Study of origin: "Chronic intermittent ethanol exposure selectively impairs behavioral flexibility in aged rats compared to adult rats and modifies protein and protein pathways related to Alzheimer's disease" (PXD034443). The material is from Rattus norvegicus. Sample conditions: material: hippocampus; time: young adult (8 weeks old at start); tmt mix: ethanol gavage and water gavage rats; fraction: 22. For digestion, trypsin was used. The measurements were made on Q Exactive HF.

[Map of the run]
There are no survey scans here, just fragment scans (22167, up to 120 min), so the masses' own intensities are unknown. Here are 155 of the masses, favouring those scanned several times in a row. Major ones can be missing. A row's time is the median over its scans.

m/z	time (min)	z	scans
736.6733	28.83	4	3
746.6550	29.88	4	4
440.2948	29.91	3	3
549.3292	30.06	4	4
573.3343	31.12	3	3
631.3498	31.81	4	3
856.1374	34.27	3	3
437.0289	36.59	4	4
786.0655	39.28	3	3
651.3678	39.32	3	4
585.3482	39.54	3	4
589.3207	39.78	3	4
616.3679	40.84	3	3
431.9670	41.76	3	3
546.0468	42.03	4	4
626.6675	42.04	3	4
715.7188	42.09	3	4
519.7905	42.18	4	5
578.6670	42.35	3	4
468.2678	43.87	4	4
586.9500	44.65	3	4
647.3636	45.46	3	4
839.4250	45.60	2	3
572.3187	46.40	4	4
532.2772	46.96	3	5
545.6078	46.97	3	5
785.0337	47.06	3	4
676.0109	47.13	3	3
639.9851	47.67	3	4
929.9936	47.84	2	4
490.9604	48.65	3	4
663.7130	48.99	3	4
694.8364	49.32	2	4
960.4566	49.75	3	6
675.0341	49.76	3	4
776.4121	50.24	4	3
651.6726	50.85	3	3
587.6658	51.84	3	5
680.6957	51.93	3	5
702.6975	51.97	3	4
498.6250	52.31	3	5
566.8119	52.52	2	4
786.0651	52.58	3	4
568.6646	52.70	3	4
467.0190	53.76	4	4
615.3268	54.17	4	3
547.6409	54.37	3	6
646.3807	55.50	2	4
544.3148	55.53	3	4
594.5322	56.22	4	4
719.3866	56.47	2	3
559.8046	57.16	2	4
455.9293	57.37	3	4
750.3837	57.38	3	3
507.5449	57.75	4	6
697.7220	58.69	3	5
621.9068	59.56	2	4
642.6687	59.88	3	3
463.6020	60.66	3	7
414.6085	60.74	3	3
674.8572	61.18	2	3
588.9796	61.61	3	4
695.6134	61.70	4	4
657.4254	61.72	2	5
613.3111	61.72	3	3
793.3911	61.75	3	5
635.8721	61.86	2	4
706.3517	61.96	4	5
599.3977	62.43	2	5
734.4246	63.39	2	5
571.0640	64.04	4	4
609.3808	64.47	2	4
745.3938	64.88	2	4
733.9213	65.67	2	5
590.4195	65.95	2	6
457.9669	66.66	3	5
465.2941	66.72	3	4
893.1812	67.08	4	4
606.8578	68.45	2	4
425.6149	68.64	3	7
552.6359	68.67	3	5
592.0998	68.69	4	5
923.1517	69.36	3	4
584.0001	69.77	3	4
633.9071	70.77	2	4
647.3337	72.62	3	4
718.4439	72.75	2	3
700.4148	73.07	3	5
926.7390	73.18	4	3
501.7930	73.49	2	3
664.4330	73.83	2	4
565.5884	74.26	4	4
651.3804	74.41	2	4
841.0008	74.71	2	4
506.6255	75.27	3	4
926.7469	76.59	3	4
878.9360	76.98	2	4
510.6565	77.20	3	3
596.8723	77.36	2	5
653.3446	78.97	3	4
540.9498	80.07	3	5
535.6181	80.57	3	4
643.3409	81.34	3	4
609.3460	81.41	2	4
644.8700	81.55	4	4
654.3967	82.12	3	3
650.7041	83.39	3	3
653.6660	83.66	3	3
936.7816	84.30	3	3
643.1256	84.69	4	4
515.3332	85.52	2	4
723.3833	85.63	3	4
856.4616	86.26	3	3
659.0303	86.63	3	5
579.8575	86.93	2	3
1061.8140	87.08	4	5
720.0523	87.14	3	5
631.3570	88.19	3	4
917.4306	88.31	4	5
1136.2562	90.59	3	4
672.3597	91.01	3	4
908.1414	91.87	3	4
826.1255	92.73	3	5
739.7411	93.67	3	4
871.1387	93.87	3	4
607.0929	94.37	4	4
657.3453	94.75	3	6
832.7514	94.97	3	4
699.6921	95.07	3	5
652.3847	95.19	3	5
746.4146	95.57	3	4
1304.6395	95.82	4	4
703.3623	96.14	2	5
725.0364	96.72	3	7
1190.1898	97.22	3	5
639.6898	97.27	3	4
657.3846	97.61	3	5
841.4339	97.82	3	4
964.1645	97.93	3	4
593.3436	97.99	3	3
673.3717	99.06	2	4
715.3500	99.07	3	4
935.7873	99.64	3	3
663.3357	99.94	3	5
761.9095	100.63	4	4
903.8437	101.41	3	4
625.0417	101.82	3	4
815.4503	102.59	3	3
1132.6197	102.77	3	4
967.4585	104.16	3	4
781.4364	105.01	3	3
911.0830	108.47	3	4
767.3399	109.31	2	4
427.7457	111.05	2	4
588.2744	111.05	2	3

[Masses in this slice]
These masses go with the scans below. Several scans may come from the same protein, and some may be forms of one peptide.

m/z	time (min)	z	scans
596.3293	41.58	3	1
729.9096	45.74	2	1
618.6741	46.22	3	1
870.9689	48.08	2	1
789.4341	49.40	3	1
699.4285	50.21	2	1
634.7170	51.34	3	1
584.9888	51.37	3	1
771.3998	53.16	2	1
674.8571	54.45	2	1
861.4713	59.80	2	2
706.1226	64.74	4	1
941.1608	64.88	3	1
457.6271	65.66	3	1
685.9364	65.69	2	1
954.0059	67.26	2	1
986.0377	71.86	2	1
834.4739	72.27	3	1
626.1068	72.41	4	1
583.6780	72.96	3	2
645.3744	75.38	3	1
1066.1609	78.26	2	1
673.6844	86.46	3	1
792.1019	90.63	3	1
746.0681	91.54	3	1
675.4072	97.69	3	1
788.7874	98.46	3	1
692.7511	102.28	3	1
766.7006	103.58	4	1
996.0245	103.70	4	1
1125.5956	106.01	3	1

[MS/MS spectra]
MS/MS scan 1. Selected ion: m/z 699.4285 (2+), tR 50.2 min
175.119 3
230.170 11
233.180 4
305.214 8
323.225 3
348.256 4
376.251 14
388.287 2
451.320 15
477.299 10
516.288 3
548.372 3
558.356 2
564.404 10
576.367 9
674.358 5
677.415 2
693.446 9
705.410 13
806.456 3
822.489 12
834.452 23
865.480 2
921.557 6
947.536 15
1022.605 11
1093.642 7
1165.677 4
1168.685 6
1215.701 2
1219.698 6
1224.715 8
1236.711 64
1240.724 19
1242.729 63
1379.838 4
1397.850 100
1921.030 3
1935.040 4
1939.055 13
What each peak is: 1397.85 = p+, 834.45 = b5+, 451.32 = y1+, 947.54 = b6+, 376.25 = b1+, 705.41 = b4+, 822.49 = y4+, 1022.61 = y6+, 564.40 = y2+, 477.30 = b2+, 693.45 = y3+, 576.37 = b3+, 305.21 = tag ion, 921.56 = y5+, 348.26 = a1+, 548.37 = a3+, 806.46 = a5+, 677.42 = a4+, 558.36 = b3-H2O+
Possible identities:
1. [TMTpro]-ATVEELK[TMTpro], probability 99%
Protein: Luc7-like protein (Luc7l3, D3ZFB2)

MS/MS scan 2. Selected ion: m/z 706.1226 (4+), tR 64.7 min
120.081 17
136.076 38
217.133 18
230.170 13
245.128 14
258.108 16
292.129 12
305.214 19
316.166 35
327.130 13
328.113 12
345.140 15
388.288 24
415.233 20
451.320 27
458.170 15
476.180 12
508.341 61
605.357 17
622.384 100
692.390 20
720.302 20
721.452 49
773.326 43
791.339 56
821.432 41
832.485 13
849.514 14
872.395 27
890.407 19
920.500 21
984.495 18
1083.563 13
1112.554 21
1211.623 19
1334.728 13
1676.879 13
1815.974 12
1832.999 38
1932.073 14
What each peak is: 622.38 = y3+, 508.34 = y2+, 791.34 = b7+, 721.45 = y4+, 773.33 = b7-H2O+, 1833.00 = y11+, 136.08 = immonium Y, 316.17 = int PFA, 451.32 = y1+, 872.40 = b8-H2O+, 692.39 = int GSDK[TMTpro], 415.23 = int PFAV, 720.30 = b6+, 305.21 = tag ion, 890.41 = b8+, 217.13 = int PF-CO, 120.08 = immonium F, 605.36 = y3-NH3+, 258.11 = b2+, 345.14 = b3+, 458.17 = b4-H2O+, 245.13 = int PF, 849.51 = y5+, 1932.07 = y12+, 832.49 = y5-NH3+, 327.13 = b3-H2O+, 1815.97 = y11-NH3+, 476.18 = b4+, 292.13 = int YQ, 328.11 = b3-NH3+
Possible identities:
1. QESMPFAVVGSDK[TMTpro]EYQVNGK[TMTpro], probability 99%
Protein: Neuronal-specific septin-3 (Septin3, Q9WU34)

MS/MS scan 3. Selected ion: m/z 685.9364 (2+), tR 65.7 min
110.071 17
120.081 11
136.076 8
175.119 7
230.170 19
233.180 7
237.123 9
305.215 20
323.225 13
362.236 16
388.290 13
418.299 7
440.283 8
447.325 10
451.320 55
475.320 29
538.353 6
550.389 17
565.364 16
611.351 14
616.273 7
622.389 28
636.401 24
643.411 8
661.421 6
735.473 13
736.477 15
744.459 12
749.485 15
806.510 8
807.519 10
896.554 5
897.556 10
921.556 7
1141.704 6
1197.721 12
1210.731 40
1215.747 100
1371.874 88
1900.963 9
What each peak is: 451.32 = y1+, 475.32 = b2+, 622.39 = b3+, 636.40 = y3+, 305.22 = tag ion, 565.36 = y2+, 362.24 = b1+, 749.49 = y4+, 735.47 = b4+, 120.08 = immonium F, 447.33 = a2+, 806.51 = b5+, 896.55 = y5+
Possible identities:
1. [TMTpro]-GIFLANK[TMTpro], probability 99%
Protein: VPS10 domain-containing receptor SorCS3 (Sorcs3, D4A2I9)

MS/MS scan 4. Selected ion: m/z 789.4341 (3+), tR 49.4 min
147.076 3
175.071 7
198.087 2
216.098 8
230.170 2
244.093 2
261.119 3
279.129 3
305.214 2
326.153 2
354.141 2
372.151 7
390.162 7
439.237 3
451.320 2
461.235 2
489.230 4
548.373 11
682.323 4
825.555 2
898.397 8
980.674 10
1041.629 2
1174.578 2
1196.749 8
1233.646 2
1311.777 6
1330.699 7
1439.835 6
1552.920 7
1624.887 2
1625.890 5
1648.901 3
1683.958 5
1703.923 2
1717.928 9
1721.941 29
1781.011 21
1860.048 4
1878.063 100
What each peak is: 1878.06 = y11+, 1781.01 = y10+, 548.37 = y2+, 980.67 = y3+, 1196.75 = y5+, 216.10 = int SQ, 372.15 = b4-H2O+, 390.16 = b4+, 175.07 = b2+, 1552.92 = y8+, 1311.78 = y6+, 1439.84 = y7+, 1683.96 = y9+, 682.32 = int PPMLQD, 489.23 = b5+, 1860.05 = y11-H2O+, 439.24 = int PPML, 147.08 = a2+, 244.09 = b3-H2O+, 461.24 = a5+, 451.32 = y1+, 198.09 = int SQ-H2O, 326.15 = int PPM, 305.21 = tag ion
Possible identities:
1. SSSQVPPMLQDTDK[TMTpro]PK[TMTpro], probability 99%
Protein: Protein LYRIC (Mtdh, Q9Z1W6)

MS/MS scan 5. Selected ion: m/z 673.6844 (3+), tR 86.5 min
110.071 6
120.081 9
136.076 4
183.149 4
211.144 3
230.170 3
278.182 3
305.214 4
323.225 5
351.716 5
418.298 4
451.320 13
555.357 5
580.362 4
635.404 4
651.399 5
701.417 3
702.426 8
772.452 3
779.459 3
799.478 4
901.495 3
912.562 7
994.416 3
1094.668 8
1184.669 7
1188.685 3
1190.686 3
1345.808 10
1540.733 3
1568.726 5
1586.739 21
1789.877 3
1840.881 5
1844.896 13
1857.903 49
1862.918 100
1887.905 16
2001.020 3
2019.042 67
What each peak is: none made
Possible identities: not identified

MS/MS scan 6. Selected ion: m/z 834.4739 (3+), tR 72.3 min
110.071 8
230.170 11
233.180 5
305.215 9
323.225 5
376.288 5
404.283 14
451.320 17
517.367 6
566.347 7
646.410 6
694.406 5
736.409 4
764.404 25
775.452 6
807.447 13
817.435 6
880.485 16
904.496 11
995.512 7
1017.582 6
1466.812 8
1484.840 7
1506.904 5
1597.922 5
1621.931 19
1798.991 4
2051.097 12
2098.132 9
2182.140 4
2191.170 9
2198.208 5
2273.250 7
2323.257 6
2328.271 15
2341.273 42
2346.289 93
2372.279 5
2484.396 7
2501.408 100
What each peak is: 2501.41 = p+, 1621.93 = b9+, 451.32 = y1+, 880.49 = y4+, 404.28 = b1+, 2051.10 = b12+, 904.50 = b5+, 2098.13 = y12+, 305.22 = tag ion, 995.51 = y5+, 1484.84 = y7+, 566.35 = y2+, 1017.58 = b6+, 646.41 = b3+, 517.37 = b2+, 775.45 = b4+, 694.41 = y3+, 376.29 = a1+, 1506.90 = b8+, 1597.92 = y8+
Possible identities:
1. [TMTpro]-VLEEELGK[TMTpro]DWQDK[TMTpro], probability 99%
Protein: Atypical kinase COQ8B, mitochondrial (Coq8b, Q6AY19)

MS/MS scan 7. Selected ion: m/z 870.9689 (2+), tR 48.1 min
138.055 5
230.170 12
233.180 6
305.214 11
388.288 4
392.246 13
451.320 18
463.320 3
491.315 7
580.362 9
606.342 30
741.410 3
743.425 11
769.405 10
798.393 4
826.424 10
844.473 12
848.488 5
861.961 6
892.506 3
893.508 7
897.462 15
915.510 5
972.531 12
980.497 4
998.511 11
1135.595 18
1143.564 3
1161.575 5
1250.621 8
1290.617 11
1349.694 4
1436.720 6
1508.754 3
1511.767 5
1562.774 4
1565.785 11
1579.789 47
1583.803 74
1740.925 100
What each peak is: 1740.93 = p+, 606.34 = b3+, 1135.60 = y7+, 451.32 = y1+, 897.46 = b6+, 392.25 = b1+, 972.53 = y6+, 844.47 = y4+, 743.43 = y3+, 1290.62 = b9+, 998.51 = b7+, 305.21 = tag ion, 769.41 = b4+, 826.42 = b5+, 580.36 = y2+, 1250.62 = y8+, 491.32 = b2+, 861.96 = p-H2O++, 1161.58 = b8+, 915.51 = y5+, 980.50 = b7-H2O+, 1349.69 = y9+, 1143.56 = b8-H2O+, 741.41 = a4+, 463.32 = a2+
Possible identities:
1. [TMTpro]-SVDYGATYEK[TMTpro], probability 99%
Protein: VPS10 domain-containing receptor SorCS3 (Sorcs3, D4A2I9)

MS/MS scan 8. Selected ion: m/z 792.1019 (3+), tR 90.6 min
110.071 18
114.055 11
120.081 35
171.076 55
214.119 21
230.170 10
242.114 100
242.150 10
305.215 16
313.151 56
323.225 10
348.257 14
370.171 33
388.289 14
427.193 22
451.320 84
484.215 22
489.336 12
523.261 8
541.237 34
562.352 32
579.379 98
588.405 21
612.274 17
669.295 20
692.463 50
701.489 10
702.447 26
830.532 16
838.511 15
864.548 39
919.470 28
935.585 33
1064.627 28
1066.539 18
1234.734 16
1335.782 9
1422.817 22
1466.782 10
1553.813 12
What each peak is: 242.11 = b3+, 579.38 = y2+, 451.32 = y1+, 313.15 = b4+, 171.08 = b2+, 692.46 = y3+, 864.55 = y5+, 541.24 = b8+, 935.59 = y6+, 370.17 = b5+, 562.35 = y2-NH3+, 1064.63 = y7+, 427.19 = b6+, 484.22 = b7+, 1422.82 = y11+, 214.12 = a3+, 669.30 = b10+, 612.27 = b9+, 305.22 = tag ion, 1234.73 = y9+, 114.06 = b1+, 242.15 = int LQ, 1335.78 = y10+
Possible identities:
1. [Acetyl]-AGAAGGGGAGLAVSTGLEAATLQK[TMTpro], probability 99%
Protein: Mitotic spindle organizing protein 2B (Mzt2b, A0ABK0M5Y9)

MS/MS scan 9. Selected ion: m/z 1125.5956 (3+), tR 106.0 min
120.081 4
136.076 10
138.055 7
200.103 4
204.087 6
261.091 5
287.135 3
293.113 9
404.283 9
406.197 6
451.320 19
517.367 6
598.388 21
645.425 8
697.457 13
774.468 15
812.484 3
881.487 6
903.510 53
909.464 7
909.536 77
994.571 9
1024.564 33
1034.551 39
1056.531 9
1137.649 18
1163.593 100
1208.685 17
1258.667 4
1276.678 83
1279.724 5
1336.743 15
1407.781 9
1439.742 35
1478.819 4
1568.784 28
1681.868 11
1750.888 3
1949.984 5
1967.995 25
What each peak is: 1163.59 = b8+, 1276.68 = b9+, 909.54 = y5+, 903.51 = b6+, 1034.55 = b7+, 1439.74 = b10+, 1024.56 = y6+, 1568.78 = b11+, 1968.00 = b15+, 598.39 = y2+, 451.32 = y1+, 1137.65 = y7+, 1208.69 = y8+, 774.47 = b5+, 1336.74 = y10+, 697.46 = y3+, 1681.87 = b12+, 136.08 = immonium Y, 293.11 = int YE, 404.28 = b1+, 1407.78 = y11+, 645.43 = b4+, 406.20 = int ELY, 517.37 = b2+, 261.09 = int EM, 1949.98 = b15-H2O+, 1279.72 = y9+, 1478.82 = y12+, 120.08 = immonium F, 200.10 = int QA, 1258.67 = b9-H2O+, 1750.89 = b13-H2O+, 287.14 = int SQA, 812.48 = y4+
Possible identities:
1. [TMTpro]-VLGAEEMELYELSQAAGAAIDPDVFK[TMTpro], probability 99%
Protein: Mitotic spindle organizing protein 2B (Mzt2b, A0ABK0M5Y9)

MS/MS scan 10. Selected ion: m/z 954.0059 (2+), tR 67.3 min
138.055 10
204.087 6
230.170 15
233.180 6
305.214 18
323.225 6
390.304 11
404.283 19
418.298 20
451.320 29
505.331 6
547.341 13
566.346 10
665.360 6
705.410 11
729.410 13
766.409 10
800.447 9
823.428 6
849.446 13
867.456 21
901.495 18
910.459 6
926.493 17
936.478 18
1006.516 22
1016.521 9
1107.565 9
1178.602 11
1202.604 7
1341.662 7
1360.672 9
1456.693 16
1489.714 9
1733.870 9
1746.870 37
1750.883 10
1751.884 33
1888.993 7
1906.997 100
What each peak is: 1907.00 = p+, 451.32 = y1+, 1006.52 = b6+, 418.30 = b1+, 305.21 = tag ion, 901.50 = y5+, 1456.69 = b10+, 729.41 = y3+, 547.34 = b2+, 1178.60 = b8+, 705.41 = b4+, 390.30 = a1+, 566.35 = y2+, 1360.67 = y9+, 1016.52 = y6+, 1489.71 = y10+, 800.45 = y4+, 1107.57 = b7+, 1202.60 = y7+, 1341.66 = b9+
Possible identities:
1. [TMTpro]-IEGTWDTAYDK[TMTpro], probability 99%
Protein: Adhesion G protein-coupled receptor L3 (Adgrl3, Q9Z173)

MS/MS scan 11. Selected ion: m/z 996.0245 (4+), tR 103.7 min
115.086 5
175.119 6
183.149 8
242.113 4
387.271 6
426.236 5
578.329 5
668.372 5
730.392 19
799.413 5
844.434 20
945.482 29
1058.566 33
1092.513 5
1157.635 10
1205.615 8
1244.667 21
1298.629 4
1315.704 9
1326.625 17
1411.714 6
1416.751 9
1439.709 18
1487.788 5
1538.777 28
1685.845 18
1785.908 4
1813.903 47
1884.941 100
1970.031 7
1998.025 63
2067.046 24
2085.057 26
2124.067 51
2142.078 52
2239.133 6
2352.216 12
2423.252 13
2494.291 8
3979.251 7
What each peak is: 1884.94 = b13+, 1998.03 = b14+, 2142.08 = b16+, 2124.07 = b16-H2O+, 1813.90 = b12+, 1058.57 = y9+, 945.48 = y8+, 1538.78 = b10+, 2085.06 = b15+, 2067.05 = b15-H2O+, 1244.67 = y11+, 844.43 = y7+, 730.39 = y6+, 1439.71 = b9+, 1685.85 = b11+, 1326.63 = b8+, 2423.25 = b19+, 2352.22 = b18+, 1157.64 = y10+, 1315.70 = y12+, 1416.75 = y13+, 2494.29 = b20+, 1970.03 = a14+, 2239.13 = b17+, 175.12 = y1+, 387.27 = y3+, 1411.71 = a9+, 578.33 = b2+, 1092.51 = b6+, 426.24 = int LTNP, 1487.79 = y14+, 1785.91 = a12+, 1298.63 = a8+, 242.11 = int SGP
Possible identities:
1. [TMTpro]-LC[Carbamidomethyl]PQEC[Carbamidomethyl]PHIVFQAISGPLAAATASVLTNPMDVIR, probability 99%
Protein: Solute carrier family 25 member 44 (Slc25a44, A6J675)

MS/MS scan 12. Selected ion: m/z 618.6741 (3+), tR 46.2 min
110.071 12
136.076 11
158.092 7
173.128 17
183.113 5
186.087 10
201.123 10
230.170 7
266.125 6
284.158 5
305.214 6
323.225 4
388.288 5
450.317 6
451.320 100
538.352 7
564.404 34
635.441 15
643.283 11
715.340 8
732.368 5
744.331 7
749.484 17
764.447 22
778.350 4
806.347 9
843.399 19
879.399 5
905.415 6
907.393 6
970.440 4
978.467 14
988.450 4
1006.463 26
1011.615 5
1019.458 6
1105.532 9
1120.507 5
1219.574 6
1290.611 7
What each peak is: 451.32 = y1+, 564.40 = y2+, 1006.46 = b8+, 843.40 = b7+, 749.48 = y4+, 173.13 = a2+, 635.44 = y3+, 978.47 = a8+, 110.07 = immonium H, 136.08 = immonium Y, 201.12 = b2+, 186.09 = int NA, 1105.53 = b9+, 715.34 = b6+, 158.09 = int NA-CO, 1290.61 = b11+, 266.13 = int HQ, 305.21 = tag ion, 1219.57 = b10+, 284.16 = b3-H2O+, 183.11 = b2-H2O+, 1011.62 = y6+, 988.45 = b8-H2O+
Possible identities:
1. VTTFEHQYVNAIK[TMTpro], probability 99%
Protein: Guanine nucleotide-binding protein subunit alpha-11 (Gna11, Q9JID2)

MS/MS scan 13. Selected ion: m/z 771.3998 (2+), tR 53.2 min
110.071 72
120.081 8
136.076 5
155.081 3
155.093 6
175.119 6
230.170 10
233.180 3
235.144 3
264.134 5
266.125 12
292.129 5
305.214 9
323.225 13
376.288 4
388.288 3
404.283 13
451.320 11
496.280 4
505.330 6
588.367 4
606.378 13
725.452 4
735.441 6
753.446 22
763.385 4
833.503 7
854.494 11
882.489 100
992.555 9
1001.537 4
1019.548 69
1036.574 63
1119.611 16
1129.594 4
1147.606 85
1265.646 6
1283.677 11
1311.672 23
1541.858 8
What each peak is: 882.49 = b5+, 1147.61 = b7+, 110.07 = immonium H, 1019.55 = b6+, 753.45 = b4+, 1119.61 = a7+, 606.38 = b3+, 404.28 = b1+, 266.13 = int HQ, 854.49 = a5+, 305.21 = tag ion, 120.08 = immonium F, 505.33 = b2+, 735.44 = b4-H2O+, 136.08 = immonium Y, 292.13 = int QY, 264.13 = int QY-CO, 725.45 = a4+, 1001.54 = b6-H2O+, 376.29 = a1+, 1129.59 = b7-H2O+, 588.37 = b3-H2O+
Possible identities:
1. [TMTpro]-VTTFEHQYVN, probability 99%
Protein: Guanine nucleotide-binding protein subunit alpha-11 (Gna11, Q9JID2)

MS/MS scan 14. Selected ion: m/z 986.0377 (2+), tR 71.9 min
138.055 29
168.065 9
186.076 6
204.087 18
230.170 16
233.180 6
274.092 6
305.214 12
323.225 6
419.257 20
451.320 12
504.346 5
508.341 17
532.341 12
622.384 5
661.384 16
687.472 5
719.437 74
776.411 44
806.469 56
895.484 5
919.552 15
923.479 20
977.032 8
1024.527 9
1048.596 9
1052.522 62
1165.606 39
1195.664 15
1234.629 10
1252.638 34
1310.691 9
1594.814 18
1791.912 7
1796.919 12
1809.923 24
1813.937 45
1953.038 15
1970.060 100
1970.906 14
What each peak is: 719.44 = y4+, 1052.52 = b6+, 806.47 = y5+, 776.41 = b4+, 1165.61 = b7+, 1252.64 = b8+, 419.26 = b1+, 923.48 = b5+, 508.34 = y2+, 661.38 = b3+, 1195.66 = y8+, 919.55 = y6+, 305.21 = tag ion, 532.34 = b2+, 451.32 = y1+, 1234.63 = b8-H2O+, 1048.60 = y7+, 1310.69 = y9+, 1024.53 = a6+, 977.03 = p-H2O++, 895.48 = a5+, 622.38 = y3+, 504.35 = a2+
Possible identities:
1. [TMTpro]-NLEDFEISPNGK[TMTpro], probability 99%
Protein: NACHT and WD repeat domain containing 2 (Nwd2, A0A0G2JZT1)

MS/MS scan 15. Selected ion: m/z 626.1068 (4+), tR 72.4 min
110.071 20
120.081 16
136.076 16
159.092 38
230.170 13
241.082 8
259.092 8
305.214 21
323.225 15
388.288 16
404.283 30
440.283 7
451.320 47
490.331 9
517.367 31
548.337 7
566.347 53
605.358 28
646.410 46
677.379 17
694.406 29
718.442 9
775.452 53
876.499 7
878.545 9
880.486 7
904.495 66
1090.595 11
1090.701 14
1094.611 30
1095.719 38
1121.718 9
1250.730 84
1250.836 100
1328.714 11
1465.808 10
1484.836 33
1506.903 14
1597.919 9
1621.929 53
The same neutral mass as scan 6, in a different charge state and at about the same time. The peaks in common include that scan's b8+, b9+, y1+, y2+, y3+, y4+, y7+ and y8+.
What each peak is: 904.50 = b5+, 1621.93 = b9+, 775.45 = b4+, 566.35 = y2+, 451.32 = y1+, 646.41 = b3+, 159.09 = immonium W, 1484.84 = y7+, 517.37 = b2+, 404.28 = b1+, 694.41 = y3+, 605.36 = int GK[TMTpro]D, 305.21 = tag ion, 677.38 = y3-NH3+, 1506.90 = b8+, 718.44 = int LGK[TMTpro]D, 1597.92 = y8+, 490.33 = int GK[TMTpro], 241.08 = int EE-H2O, 259.09 = int EE, 548.34 = y2-H2O+, 880.49 = y4+, 876.50 = a5+
Possible identities:
1. [TMTpro]-VLEEELGK[TMTpro]DWQDK[TMTpro], probability 99%
Protein: Atypical kinase COQ8B, mitochondrial (Coq8b, Q6AY19)

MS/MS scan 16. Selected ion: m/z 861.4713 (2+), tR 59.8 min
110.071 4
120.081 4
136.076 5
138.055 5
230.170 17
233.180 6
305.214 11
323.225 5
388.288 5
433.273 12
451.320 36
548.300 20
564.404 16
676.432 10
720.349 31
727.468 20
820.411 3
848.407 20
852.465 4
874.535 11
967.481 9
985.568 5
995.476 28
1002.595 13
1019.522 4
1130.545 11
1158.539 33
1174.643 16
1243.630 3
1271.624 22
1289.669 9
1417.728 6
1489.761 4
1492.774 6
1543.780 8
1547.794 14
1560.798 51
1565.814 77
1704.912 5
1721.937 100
What each peak is: 1721.94 = p+, 451.32 = y1+, 1158.54 = b7+, 720.35 = b4+, 995.48 = b6+, 1271.62 = b8+, 848.41 = b5+, 548.30 = b2+, 727.47 = y3+, 564.40 = y2+, 1174.64 = y7+, 1002.60 = y5+, 433.27 = b1+, 305.21 = tag ion, 874.54 = y4+, 1130.55 = a7+, 1289.67 = y8+, 967.48 = a6+, 985.57 = y5-NH3+, 136.08 = immonium Y, 852.47 = p-H2O++, 120.08 = immonium F, 820.41 = a5+, 1243.63 = a8+
Possible identities:
1. [TMTpro]-QDGDQFYIK[TMTpro], probability 99%
Protein: Cellular retinoic acid-binding protein 1 (Crabp1, P62966)

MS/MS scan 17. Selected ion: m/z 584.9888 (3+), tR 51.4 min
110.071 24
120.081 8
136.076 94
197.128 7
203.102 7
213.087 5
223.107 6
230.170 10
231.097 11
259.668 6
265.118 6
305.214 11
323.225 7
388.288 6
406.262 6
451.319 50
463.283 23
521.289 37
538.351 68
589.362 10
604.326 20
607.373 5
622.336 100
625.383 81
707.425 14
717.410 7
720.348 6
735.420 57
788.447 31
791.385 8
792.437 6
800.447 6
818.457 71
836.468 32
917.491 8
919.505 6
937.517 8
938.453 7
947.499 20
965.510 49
What each peak is: 622.34 = b3+, 136.08 = immonium Y, 625.38 = y3+, 818.46 = b5-H2O+, 538.35 = y2+, 735.42 = b4+, 451.32 = y1+, 965.51 = b6+, 521.29 = b2+, 836.47 = b5+, 788.45 = y4+, 947.50 = b6-H2O+, 604.33 = b3-H2O+, 707.43 = a4+, 305.21 = tag ion, 231.10 = int TE, 937.52 = a6+, 917.49 = y5+, 717.41 = b4-H2O+, 203.10 = int TE-CO, 406.26 = b1+, 607.37 = y3-H2O+, 213.09 = int TE-H2O
Possible identities:
1. [TMTpro]-TDTLTEYSSK[TMTpro], probability 99%
Protein: Adhesion G protein-coupled receptor L3 (Adgrl3, Q9Z173)

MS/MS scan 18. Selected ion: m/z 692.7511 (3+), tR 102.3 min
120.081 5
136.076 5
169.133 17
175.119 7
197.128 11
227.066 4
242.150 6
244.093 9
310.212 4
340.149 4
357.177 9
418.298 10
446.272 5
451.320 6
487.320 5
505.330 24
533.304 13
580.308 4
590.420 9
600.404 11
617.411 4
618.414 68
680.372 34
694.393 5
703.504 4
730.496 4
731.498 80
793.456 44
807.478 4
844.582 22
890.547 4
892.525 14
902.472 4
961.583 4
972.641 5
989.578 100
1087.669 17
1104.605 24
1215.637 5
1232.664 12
What each peak is: 989.58 = y9+, 731.50 = b4+, 618.41 = b3+, 793.46 = y7+, 680.37 = y6+, 505.33 = b2+, 1104.61 = y10+, 844.58 = b5+, 1087.67 = b7+, 169.13 = int PV-CO, 892.53 = y8+, 533.30 = y5+, 1232.66 = y11+, 600.40 = b3-H2O+, 197.13 = int PV, 418.30 = b1+, 357.18 = int LQD, 244.09 = int QD, 590.42 = a3+, 175.12 = y1+, 242.15 = int LQ, 972.64 = b6+, 446.27 = y4+, 120.08 = immonium F, 1215.64 = y11-NH3+, 487.32 = b2-H2O+, 703.50 = a4+, 310.21 = int PVL
Possible identities:
1. [TMTpro]-LSIILQDPVLFSGTIR, probability 99%
Protein: ATP-binding cassette sub-family C member 8 (Abcc8, Q09429)

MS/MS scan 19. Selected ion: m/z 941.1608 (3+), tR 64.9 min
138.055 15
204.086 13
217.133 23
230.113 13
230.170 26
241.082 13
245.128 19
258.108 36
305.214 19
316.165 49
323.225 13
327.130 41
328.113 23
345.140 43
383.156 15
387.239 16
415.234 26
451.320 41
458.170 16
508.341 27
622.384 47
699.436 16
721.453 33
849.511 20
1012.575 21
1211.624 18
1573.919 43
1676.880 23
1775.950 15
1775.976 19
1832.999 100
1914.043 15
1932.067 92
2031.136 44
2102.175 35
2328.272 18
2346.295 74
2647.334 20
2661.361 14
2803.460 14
Same neutral mass as scan 2, in a different charge state and at about the same time. Shared peaks include that scan's b3+, y1+, y2+, y3+, y4+, y5+, y11+ and y12+.
What each peak is: 1833.00 = y11+, 1932.07 = y12+, 2346.30 = y16+, 316.17 = int PFA, 622.38 = y3+, 2031.14 = y13+, 1573.92 = y8+, 345.14 = b3+, 451.32 = y1+, 327.13 = b3-H2O+, 258.11 = b2+, 2102.18 = y14+, 721.45 = y4+, 508.34 = y2+, 415.23 = int PFAV, 217.13 = int PF-CO, 328.11 = b3-NH3+, 1012.58 = y6+, 849.51 = y5+, 1775.98 = y10+, 305.21 = tag ion, 245.13 = int PF, 2328.27 = y16-H2O+, 458.17 = b4-H2O+, 1914.04 = y12-H2O+, 241.08 = b2-NH3+, 230.11 = a2+
Possible identities:
1. QESMPFAVVGSDK[TMTpro]EYQVNGK[TMTpro], probability 99%
Protein: Neuronal-specific septin-3 (Septin3, Q9WU34)

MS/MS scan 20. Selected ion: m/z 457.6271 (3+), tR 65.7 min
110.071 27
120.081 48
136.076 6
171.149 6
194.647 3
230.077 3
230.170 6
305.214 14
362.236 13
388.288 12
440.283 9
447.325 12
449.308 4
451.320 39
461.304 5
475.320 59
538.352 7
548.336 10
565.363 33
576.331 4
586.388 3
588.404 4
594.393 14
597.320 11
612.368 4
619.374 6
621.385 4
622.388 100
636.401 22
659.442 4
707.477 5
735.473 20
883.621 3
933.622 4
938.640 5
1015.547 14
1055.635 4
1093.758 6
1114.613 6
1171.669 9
Same neutral mass as scan 3, in a different charge state and at about the same time. Recurring here: scan 3's b1+, b2+, b3+, b4+, y1+, y2+ and y3+.
What each peak is: 622.39 = b3+, 475.32 = b2+, 120.08 = immonium F, 451.32 = y1+, 565.36 = y2+, 636.40 = y3+, 735.47 = b4+, 594.39 = a3+, 305.21 = tag ion, 362.24 = b1+, 447.33 = a2+, 548.34 = y2-NH3+, 619.37 = y3-NH3+, 707.48 = a4+
Possible identities:
1. [TMTpro]-GIFLANK[TMTpro], probability 99%
Protein: VPS10 domain-containing receptor SorCS3 (Sorcs3, D4A2I9)

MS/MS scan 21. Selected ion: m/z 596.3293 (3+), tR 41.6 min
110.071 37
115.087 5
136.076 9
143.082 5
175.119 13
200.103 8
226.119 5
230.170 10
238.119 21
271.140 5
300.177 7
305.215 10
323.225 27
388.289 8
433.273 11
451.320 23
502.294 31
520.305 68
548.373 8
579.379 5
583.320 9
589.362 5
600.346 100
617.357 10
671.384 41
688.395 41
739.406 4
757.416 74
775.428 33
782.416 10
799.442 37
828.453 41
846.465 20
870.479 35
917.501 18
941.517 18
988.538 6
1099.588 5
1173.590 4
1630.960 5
What each peak is: 600.35 = y6+, 757.42 = b6-H2O+, 520.31 = b3+, 671.38 = y7+, 828.45 = b7-H2O+, 688.40 = b5+, 799.44 = y8+, 870.48 = y9+, 775.43 = b6+, 502.29 = b3-H2O+, 846.47 = b7+, 917.50 = b8+, 941.52 = y10+, 175.12 = y1+, 433.27 = b2+, 305.22 = tag ion, 617.36 = b4+, 782.42 = y8-NH3+, 583.32 = y6-NH3+, 200.10 = int AQ, 988.54 = b9+, 143.08 = int AA, 115.09 = int AA-CO, 1099.59 = y12+, 226.12 = int APG, 271.14 = int AAQ, 589.36 = a4+
Possible identities:
1. [TMTpro]-GASPASAAAQAPGASLR, probability 99%
Protein: Testis development-related protein (Tdrp, Q498E2)

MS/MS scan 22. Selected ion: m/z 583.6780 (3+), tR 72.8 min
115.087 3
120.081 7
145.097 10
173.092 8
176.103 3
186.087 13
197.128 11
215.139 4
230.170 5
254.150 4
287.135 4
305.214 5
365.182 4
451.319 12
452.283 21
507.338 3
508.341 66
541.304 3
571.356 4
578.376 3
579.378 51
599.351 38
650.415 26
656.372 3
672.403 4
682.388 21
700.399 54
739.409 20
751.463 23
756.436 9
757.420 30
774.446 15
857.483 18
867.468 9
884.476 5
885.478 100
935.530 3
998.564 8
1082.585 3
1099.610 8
What each peak is: 885.48 = b5+, 508.34 = y2+, 700.40 = b3+, 579.38 = y3+, 599.35 = b2+, 757.42 = b4+, 650.42 = y4+, 751.46 = y5+, 452.28 = b1+, 682.39 = b3-H2O+, 739.41 = b4-H2O+, 857.48 = a5+, 186.09 = int GQ, 451.32 = y1+, 197.13 = int IT-H2O, 145.10 = int TA-CO, 867.47 = b5-H2O+, 998.56 = b6+, 173.09 = int TA, 1099.61 = b7+, 120.08 = immonium F, 305.21 = tag ion, 287.14 = int TGQ, 672.40 = a3+, 215.14 = int IT, 571.36 = a2+, 1082.59 = b7-NH3+
Possible identities:
1. [TMTpro]-FFTGQITAAGK[TMTpro], probability 99%
Protein: proton-translocating NAD(P)(+) transhydrogenase (Nnt, A0A8I6A0P0)

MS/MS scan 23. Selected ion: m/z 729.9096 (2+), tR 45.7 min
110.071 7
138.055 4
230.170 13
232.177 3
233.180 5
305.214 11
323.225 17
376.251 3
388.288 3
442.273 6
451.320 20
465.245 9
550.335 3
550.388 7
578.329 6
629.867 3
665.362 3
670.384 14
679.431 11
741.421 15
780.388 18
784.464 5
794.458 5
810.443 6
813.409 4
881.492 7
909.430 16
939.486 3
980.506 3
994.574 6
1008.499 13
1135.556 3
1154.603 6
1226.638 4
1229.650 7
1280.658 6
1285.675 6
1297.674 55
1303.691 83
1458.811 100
What each peak is: 1458.81 = p+, 451.32 = y1+, 780.39 = b4+, 909.43 = b5+, 1008.50 = b6+, 679.43 = y3+, 305.21 = tag ion, 465.25 = b1+, 881.49 = y5+, 550.39 = y2+, 994.57 = y6+, 578.33 = b2+, 794.46 = y4+, 980.51 = a6+, 665.36 = b3+, 550.34 = a2+
Possible identities:
1. [TMTpro]-C[Carbamidomethyl]LSDEVK[TMTpro], probability 99%
Protein: Guanine nucleotide-binding protein subunit alpha-11 (Gna11, Q9JID2)

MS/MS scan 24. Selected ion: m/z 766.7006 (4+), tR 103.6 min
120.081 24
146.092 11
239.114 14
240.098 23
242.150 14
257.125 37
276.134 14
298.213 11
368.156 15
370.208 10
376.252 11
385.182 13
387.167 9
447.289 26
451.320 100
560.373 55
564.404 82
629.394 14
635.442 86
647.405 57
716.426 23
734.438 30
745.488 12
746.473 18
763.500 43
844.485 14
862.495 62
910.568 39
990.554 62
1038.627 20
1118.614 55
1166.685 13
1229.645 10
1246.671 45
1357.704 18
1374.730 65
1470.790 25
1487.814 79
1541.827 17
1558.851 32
What each peak is: 451.32 = y1+, 635.44 = y3+, 564.40 = y2+, 1487.81 = b11+, 1374.73 = b10+, 862.50 = b6+, 990.55 = b7+, 647.41 = b4+, 560.37 = b3+, 1118.61 = b8+, 1246.67 = b9+, 763.50 = y4+, 910.57 = y5+, 257.13 = int QQ, 1558.85 = b12+, 734.44 = b5+, 447.29 = b2+, 1470.79 = b11-NH3+, 120.08 = immonium F, 716.43 = b5-H2O+, 1038.63 = y6+, 1357.70 = b10-NH3+, 746.47 = y4-NH3+, 1541.83 = b12-NH3+, 629.39 = b4-H2O+, 242.15 = int QL, 844.49 = b6-H2O+, 276.13 = int QF, 385.18 = int QQQ, 1166.69 = y7+, 745.49 = y4-H2O+, 376.25 = b1+, 298.21 = int LAL, 1229.65 = b9-NH3+, 370.21 = int QQL
Possible identities:
1. [TMTpro]-AALSSQQQQQLALLLQQFQALK[TMTpro], probability 99%
Protein: GRB10 interacting GYF protein 2 (Gigyf2, A0A096MKC0)

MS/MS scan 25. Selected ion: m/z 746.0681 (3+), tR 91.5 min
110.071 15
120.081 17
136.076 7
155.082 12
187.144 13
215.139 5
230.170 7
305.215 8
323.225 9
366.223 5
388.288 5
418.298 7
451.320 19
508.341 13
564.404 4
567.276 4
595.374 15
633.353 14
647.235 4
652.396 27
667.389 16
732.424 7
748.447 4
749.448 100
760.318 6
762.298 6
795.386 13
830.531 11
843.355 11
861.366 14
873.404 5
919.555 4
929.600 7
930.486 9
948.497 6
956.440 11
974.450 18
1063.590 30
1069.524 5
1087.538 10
What each peak is: 749.45 = y5+, 652.40 = y4+, 451.32 = y1+, 974.45 = b8+, 595.37 = y3+, 861.37 = b7+, 508.34 = y2+, 187.14 = a2+, 155.08 = int PG, 956.44 = b8-H2O+, 843.36 = b7-H2O+, 1087.54 = b9+, 305.22 = tag ion, 732.42 = y5-NH3+, 762.30 = b6+, 215.14 = b2+, 366.22 = y5-H2O++, 1069.52 = b9-H2O+, 919.56 = y7+
Possible identities:
1. TIEEC[Carbamidomethyl]EVILMVGLPGSGK[TMTpro], probability 99%
Protein: Heterogeneous nuclear ribonucleoprotein U-like protein 2 (Hnrnpul2, A6HZV0)

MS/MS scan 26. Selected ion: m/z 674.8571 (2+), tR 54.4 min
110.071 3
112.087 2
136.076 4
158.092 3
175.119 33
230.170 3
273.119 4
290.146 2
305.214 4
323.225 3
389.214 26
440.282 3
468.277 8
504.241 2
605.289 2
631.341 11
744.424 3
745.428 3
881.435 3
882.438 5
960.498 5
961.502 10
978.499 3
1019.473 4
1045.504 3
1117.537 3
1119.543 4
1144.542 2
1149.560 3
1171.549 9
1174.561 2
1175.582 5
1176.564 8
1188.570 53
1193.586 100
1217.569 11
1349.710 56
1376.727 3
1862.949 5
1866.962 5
What each peak is: 175.12 = y1+, 389.21 = y3+, 631.34 = b2+, 468.28 = b1+, 960.50 = b5+, 305.21 = tag ion, 273.12 = y2-NH3+, 136.08 = immonium Y, 440.28 = a1+, 158.09 = y1-NH3+, 744.42 = b3+, 881.44 = y7+, 605.29 = y5+, 504.24 = y4+, 112.09 = immonium R-NH3, 290.15 = y2+
Possible identities:
1. [TMTpro]-YYLTDVDR, probability 99%
Protein: Guanine nucleotide-binding protein subunit alpha-11 (Gna11, Q9JID2)

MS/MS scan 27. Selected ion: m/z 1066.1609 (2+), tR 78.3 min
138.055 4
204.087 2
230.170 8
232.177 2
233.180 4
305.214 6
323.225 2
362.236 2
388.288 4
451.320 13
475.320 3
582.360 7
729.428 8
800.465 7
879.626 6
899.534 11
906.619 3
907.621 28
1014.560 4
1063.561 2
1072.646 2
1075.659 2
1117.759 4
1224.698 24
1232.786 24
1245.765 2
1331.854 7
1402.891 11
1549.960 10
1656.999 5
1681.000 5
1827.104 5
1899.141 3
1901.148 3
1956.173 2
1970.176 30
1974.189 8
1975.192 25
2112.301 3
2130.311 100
What each peak is: 907.62 = b3+, 1232.79 = b6+, 1224.70 = y8+, 451.32 = y1+, 1402.89 = b8+, 899.53 = y5+, 1549.96 = b9+, 729.43 = y3+, 800.47 = y4+, 1331.85 = b7+, 582.36 = y2+, 305.21 = tag ion, 879.63 = a3+, 1681.00 = b10+, 1657.00 = y9+, 1117.76 = b5+, 1014.56 = y6+, 475.32 = b2+, 362.24 = b1+
Possible identities:
1. [TMTpro]-GLK[TMTpro]PLDVAFMK[TMTpro], probability 99%
Protein: Septin-2 (Septin2, Q91Y81)

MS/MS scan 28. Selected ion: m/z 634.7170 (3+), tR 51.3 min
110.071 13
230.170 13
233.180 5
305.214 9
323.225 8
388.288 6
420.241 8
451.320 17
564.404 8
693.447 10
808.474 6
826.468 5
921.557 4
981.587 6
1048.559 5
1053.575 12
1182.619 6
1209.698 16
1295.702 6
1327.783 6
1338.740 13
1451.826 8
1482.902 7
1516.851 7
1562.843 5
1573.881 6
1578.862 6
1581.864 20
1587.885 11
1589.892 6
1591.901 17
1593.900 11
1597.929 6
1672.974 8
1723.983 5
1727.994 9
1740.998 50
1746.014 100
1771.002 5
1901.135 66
What each peak is: 451.32 = y1+, 1209.70 = b5+, 1338.74 = b6+, 693.45 = y3+, 305.21 = tag ion, 1451.83 = b7+, 564.40 = y2+, 420.24 = b1+, 1482.90 = y7+, 981.59 = b3+, 808.47 = y4+, 921.56 = y5+
Possible identities:
1. [TMTpro]-DK[TMTpro]ELDELK[TMTpro], probability 99%
Protein: Protein chibby homolog 1 (Cby1, Q8K4I6)

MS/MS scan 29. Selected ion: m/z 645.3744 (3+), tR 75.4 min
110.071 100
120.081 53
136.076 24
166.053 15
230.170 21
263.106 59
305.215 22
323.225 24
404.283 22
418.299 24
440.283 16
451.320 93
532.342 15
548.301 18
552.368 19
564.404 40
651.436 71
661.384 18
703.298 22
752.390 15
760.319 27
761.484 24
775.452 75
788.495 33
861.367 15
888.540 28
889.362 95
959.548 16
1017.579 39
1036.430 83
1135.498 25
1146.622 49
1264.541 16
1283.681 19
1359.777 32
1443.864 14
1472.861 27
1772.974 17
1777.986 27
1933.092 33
What each peak is: 110.07 = immonium H, 451.32 = y1+, 775.45 = b4+, 651.44 = y3+, 1146.62 = b7+, 564.40 = y2+, 1017.58 = b6+, 788.50 = y4+, 888.54 = b5+, 418.30 = b1+, 305.22 = tag ion, 1283.68 = b8+
Possible identities:
1. [TMTpro]-ILDEIEEHSIK[TMTpro], probability 99%
Protein: Septin-2 (Septin2, Q91Y81)

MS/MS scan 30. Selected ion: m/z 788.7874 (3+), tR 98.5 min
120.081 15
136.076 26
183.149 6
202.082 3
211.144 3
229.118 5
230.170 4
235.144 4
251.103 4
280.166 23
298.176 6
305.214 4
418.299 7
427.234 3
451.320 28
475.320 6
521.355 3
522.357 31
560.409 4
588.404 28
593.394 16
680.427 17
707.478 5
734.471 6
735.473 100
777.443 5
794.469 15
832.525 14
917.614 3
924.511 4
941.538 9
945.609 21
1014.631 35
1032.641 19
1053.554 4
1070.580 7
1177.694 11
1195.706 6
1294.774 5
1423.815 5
What each peak is: 735.47 = b4+, 1014.63 = b7-H2O+, 522.36 = y2+, 451.32 = y1+, 588.40 = b3+, 136.08 = immonium Y, 280.17 = int PIS-H2O, 945.61 = b6+, 1032.64 = b7+, 680.43 = y4+, 593.39 = y3+, 120.08 = immonium F, 794.47 = y5+, 832.53 = b5+, 1177.69 = b8-H2O+, 941.54 = y6+, 1070.58 = y7+, 418.30 = b1+, 1195.71 = b8+, 298.18 = int PIS, 183.15 = int PI-CO, 475.32 = b2+, 1294.77 = b9+, 1423.82 = b10+, 229.12 = int VE, 777.44 = y5-NH3+, 707.48 = a4+, 305.21 = tag ion, 560.41 = a3+, 251.10 = int SY, 924.51 = y6-NH3+, 1053.55 = y7-NH3+, 211.14 = int PI, 917.61 = a6+, 202.08 = int NS
Possible identities:
1. [TMTpro]-IGIFPISYVEFNSAAK[TMTpro], probability 99%
Protein: E3 ubiquitin-protein ligase SH3RF1 (Sh3rf1, Q71F54)

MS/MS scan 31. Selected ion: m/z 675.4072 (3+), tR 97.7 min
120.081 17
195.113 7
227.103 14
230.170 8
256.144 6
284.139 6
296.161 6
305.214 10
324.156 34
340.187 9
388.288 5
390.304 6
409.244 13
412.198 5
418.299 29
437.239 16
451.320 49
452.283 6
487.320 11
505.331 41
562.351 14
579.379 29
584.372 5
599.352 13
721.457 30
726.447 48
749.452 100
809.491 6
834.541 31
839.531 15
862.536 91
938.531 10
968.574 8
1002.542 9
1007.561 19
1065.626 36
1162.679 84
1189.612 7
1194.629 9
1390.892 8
What each peak is: 749.45 = b4+, 862.54 = b5+, 1162.68 = y7+, 451.32 = y1+, 726.45 = y3+, 505.33 = b2+, 1065.63 = y6+, 324.16 = int PPE, 834.54 = a5+, 721.46 = a4+, 418.30 = b1+, 579.38 = y2+, 120.08 = immonium F, 437.24 = int LPPE, 839.53 = y4+, 227.10 = int PE, 562.35 = y2-NH3+, 487.32 = b2-H2O+, 305.21 = tag ion, 340.19 = int PEI, 968.57 = y5+, 195.11 = int PP, 390.30 = a1+, 584.37 = b3-H2O+
Possible identities:
1. [TMTpro]-LSPFLPPEIFQK[TMTpro], probability 99%
Protein: VPS9 domain containing 1 (Vps9d1, A0A8J8XTW6)

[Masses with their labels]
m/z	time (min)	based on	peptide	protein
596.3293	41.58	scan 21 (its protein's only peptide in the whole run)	[TMTpro]-GASPASAAAQAPGASLR	Tdrp (rests on one peptide)
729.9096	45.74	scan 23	[TMTpro]-C[Carbamidomethyl]LSDEVK[TMTpro]	Gna11
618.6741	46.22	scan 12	VTTFEHQYVNAIK[TMTpro]	Gna11
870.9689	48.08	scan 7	[TMTpro]-SVDYGATYEK[TMTpro]	Sorcs3
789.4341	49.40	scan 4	SSSQVPPMLQDTDK[TMTpro]PK[TMTpro]	Mtdh
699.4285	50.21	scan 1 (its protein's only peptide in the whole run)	[TMTpro]-ATVEELK[TMTpro]	Luc7l3 (rests on one peptide)
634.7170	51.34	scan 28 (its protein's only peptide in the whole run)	[TMTpro]-DK[TMTpro]ELDELK[TMTpro]	Cby1 (rests on one peptide)
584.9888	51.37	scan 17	[TMTpro]-TDTLTEYSSK[TMTpro]	Adgrl3
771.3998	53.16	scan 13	[TMTpro]-VTTFEHQYVN	Gna11
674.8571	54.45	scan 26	[TMTpro]-YYLTDVDR	Gna11
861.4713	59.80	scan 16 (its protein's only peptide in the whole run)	[TMTpro]-QDGDQFYIK[TMTpro]	Crabp1 (rests on one peptide)
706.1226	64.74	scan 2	QESMPFAVVGSDK[TMTpro]EYQVNGK[TMTpro]	Septin3
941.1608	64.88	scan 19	QESMPFAVVGSDK[TMTpro]EYQVNGK[TMTpro]	Septin3
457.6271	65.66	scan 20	[TMTpro]-GIFLANK[TMTpro]	Sorcs3
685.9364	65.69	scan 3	[TMTpro]-GIFLANK[TMTpro]	Sorcs3
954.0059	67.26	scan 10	[TMTpro]-IEGTWDTAYDK[TMTpro]	Adgrl3
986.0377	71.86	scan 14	[TMTpro]-NLEDFEISPNGK[TMTpro]	Nwd2
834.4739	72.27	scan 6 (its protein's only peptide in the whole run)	[TMTpro]-VLEEELGK[TMTpro]DWQDK[TMTpro]	Coq8b (rests on one peptide)
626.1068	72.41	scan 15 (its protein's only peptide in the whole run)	[TMTpro]-VLEEELGK[TMTpro]DWQDK[TMTpro]	Coq8b (rests on one peptide)
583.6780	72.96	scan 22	[TMTpro]-FFTGQITAAGK[TMTpro]	Nnt
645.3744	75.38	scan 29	[TMTpro]-ILDEIEEHSIK[TMTpro]	Septin2
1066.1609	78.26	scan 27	[TMTpro]-GLK[TMTpro]PLDVAFMK[TMTpro]	Septin2
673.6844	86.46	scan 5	unknown	-
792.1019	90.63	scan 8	[Acetyl]-AGAAGGGGAGLAVSTGLEAATLQK[TMTpro]	Mzt2b
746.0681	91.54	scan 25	TIEEC[Carbamidomethyl]EVILMVGLPGSGK[TMTpro]	Hnrnpul2
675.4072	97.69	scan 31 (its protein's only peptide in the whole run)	[TMTpro]-LSPFLPPEIFQK[TMTpro]	Vps9d1 (rests on one peptide)
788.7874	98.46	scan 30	[TMTpro]-IGIFPISYVEFNSAAK[TMTpro]	Sh3rf1
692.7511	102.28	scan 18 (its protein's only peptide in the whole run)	[TMTpro]-LSIILQDPVLFSGTIR	Abcc8 (rests on one peptide)
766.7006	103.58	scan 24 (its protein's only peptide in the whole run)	[TMTpro]-AALSSQQQQQLALLLQQFQALK[TMTpro]	Gigyf2 (rests on one peptide)
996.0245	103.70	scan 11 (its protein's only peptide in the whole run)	[TMTpro]-LC[Carbamidomethyl]PQEC[Carbamidomethyl]PHIVFQAISGPLAAATASVLTNPMDVIR	Slc25a44 (rests on one peptide)
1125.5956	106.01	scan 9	[TMTpro]-VLGAEEMELYELSQAAGAAIDPDVFK[TMTpro]	Mzt2b

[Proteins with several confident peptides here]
- Scans 3, 7 and 20: 2 peptides of VPS10 domain-containing receptor SorCS3 (Sorcs3, D4A2I9). These scans cover residues 230-239 and 497-503 of its 1219 residues.
- Scans 8 and 9: 2 peptides of Mitotic spindle organizing protein 2B (Mzt2b, A0ABK0M5Y9). These scans cover residues 2-25 and 33-58 of its 176 residues.
- Scans 10 and 17: 2 peptides of Adhesion G protein-coupled receptor L3 (Adgrl3, Q9Z173). These scans cover residues 247-256 and 365-375 of its 1550 residues.
- Scans 12, 13, 23 and 26: 4 peptides of Guanine nucleotide-binding protein subunit alpha-11 (Gna11, Q9JID2). These scans cover residues 10-16, 121-133 and 159-166 of its 359 residues.
- Scans 27 and 29: 2 peptides of Septin-2 (Septin2, Q91Y81). These scans cover residues 159-169 and 199-209 of its 361 residues.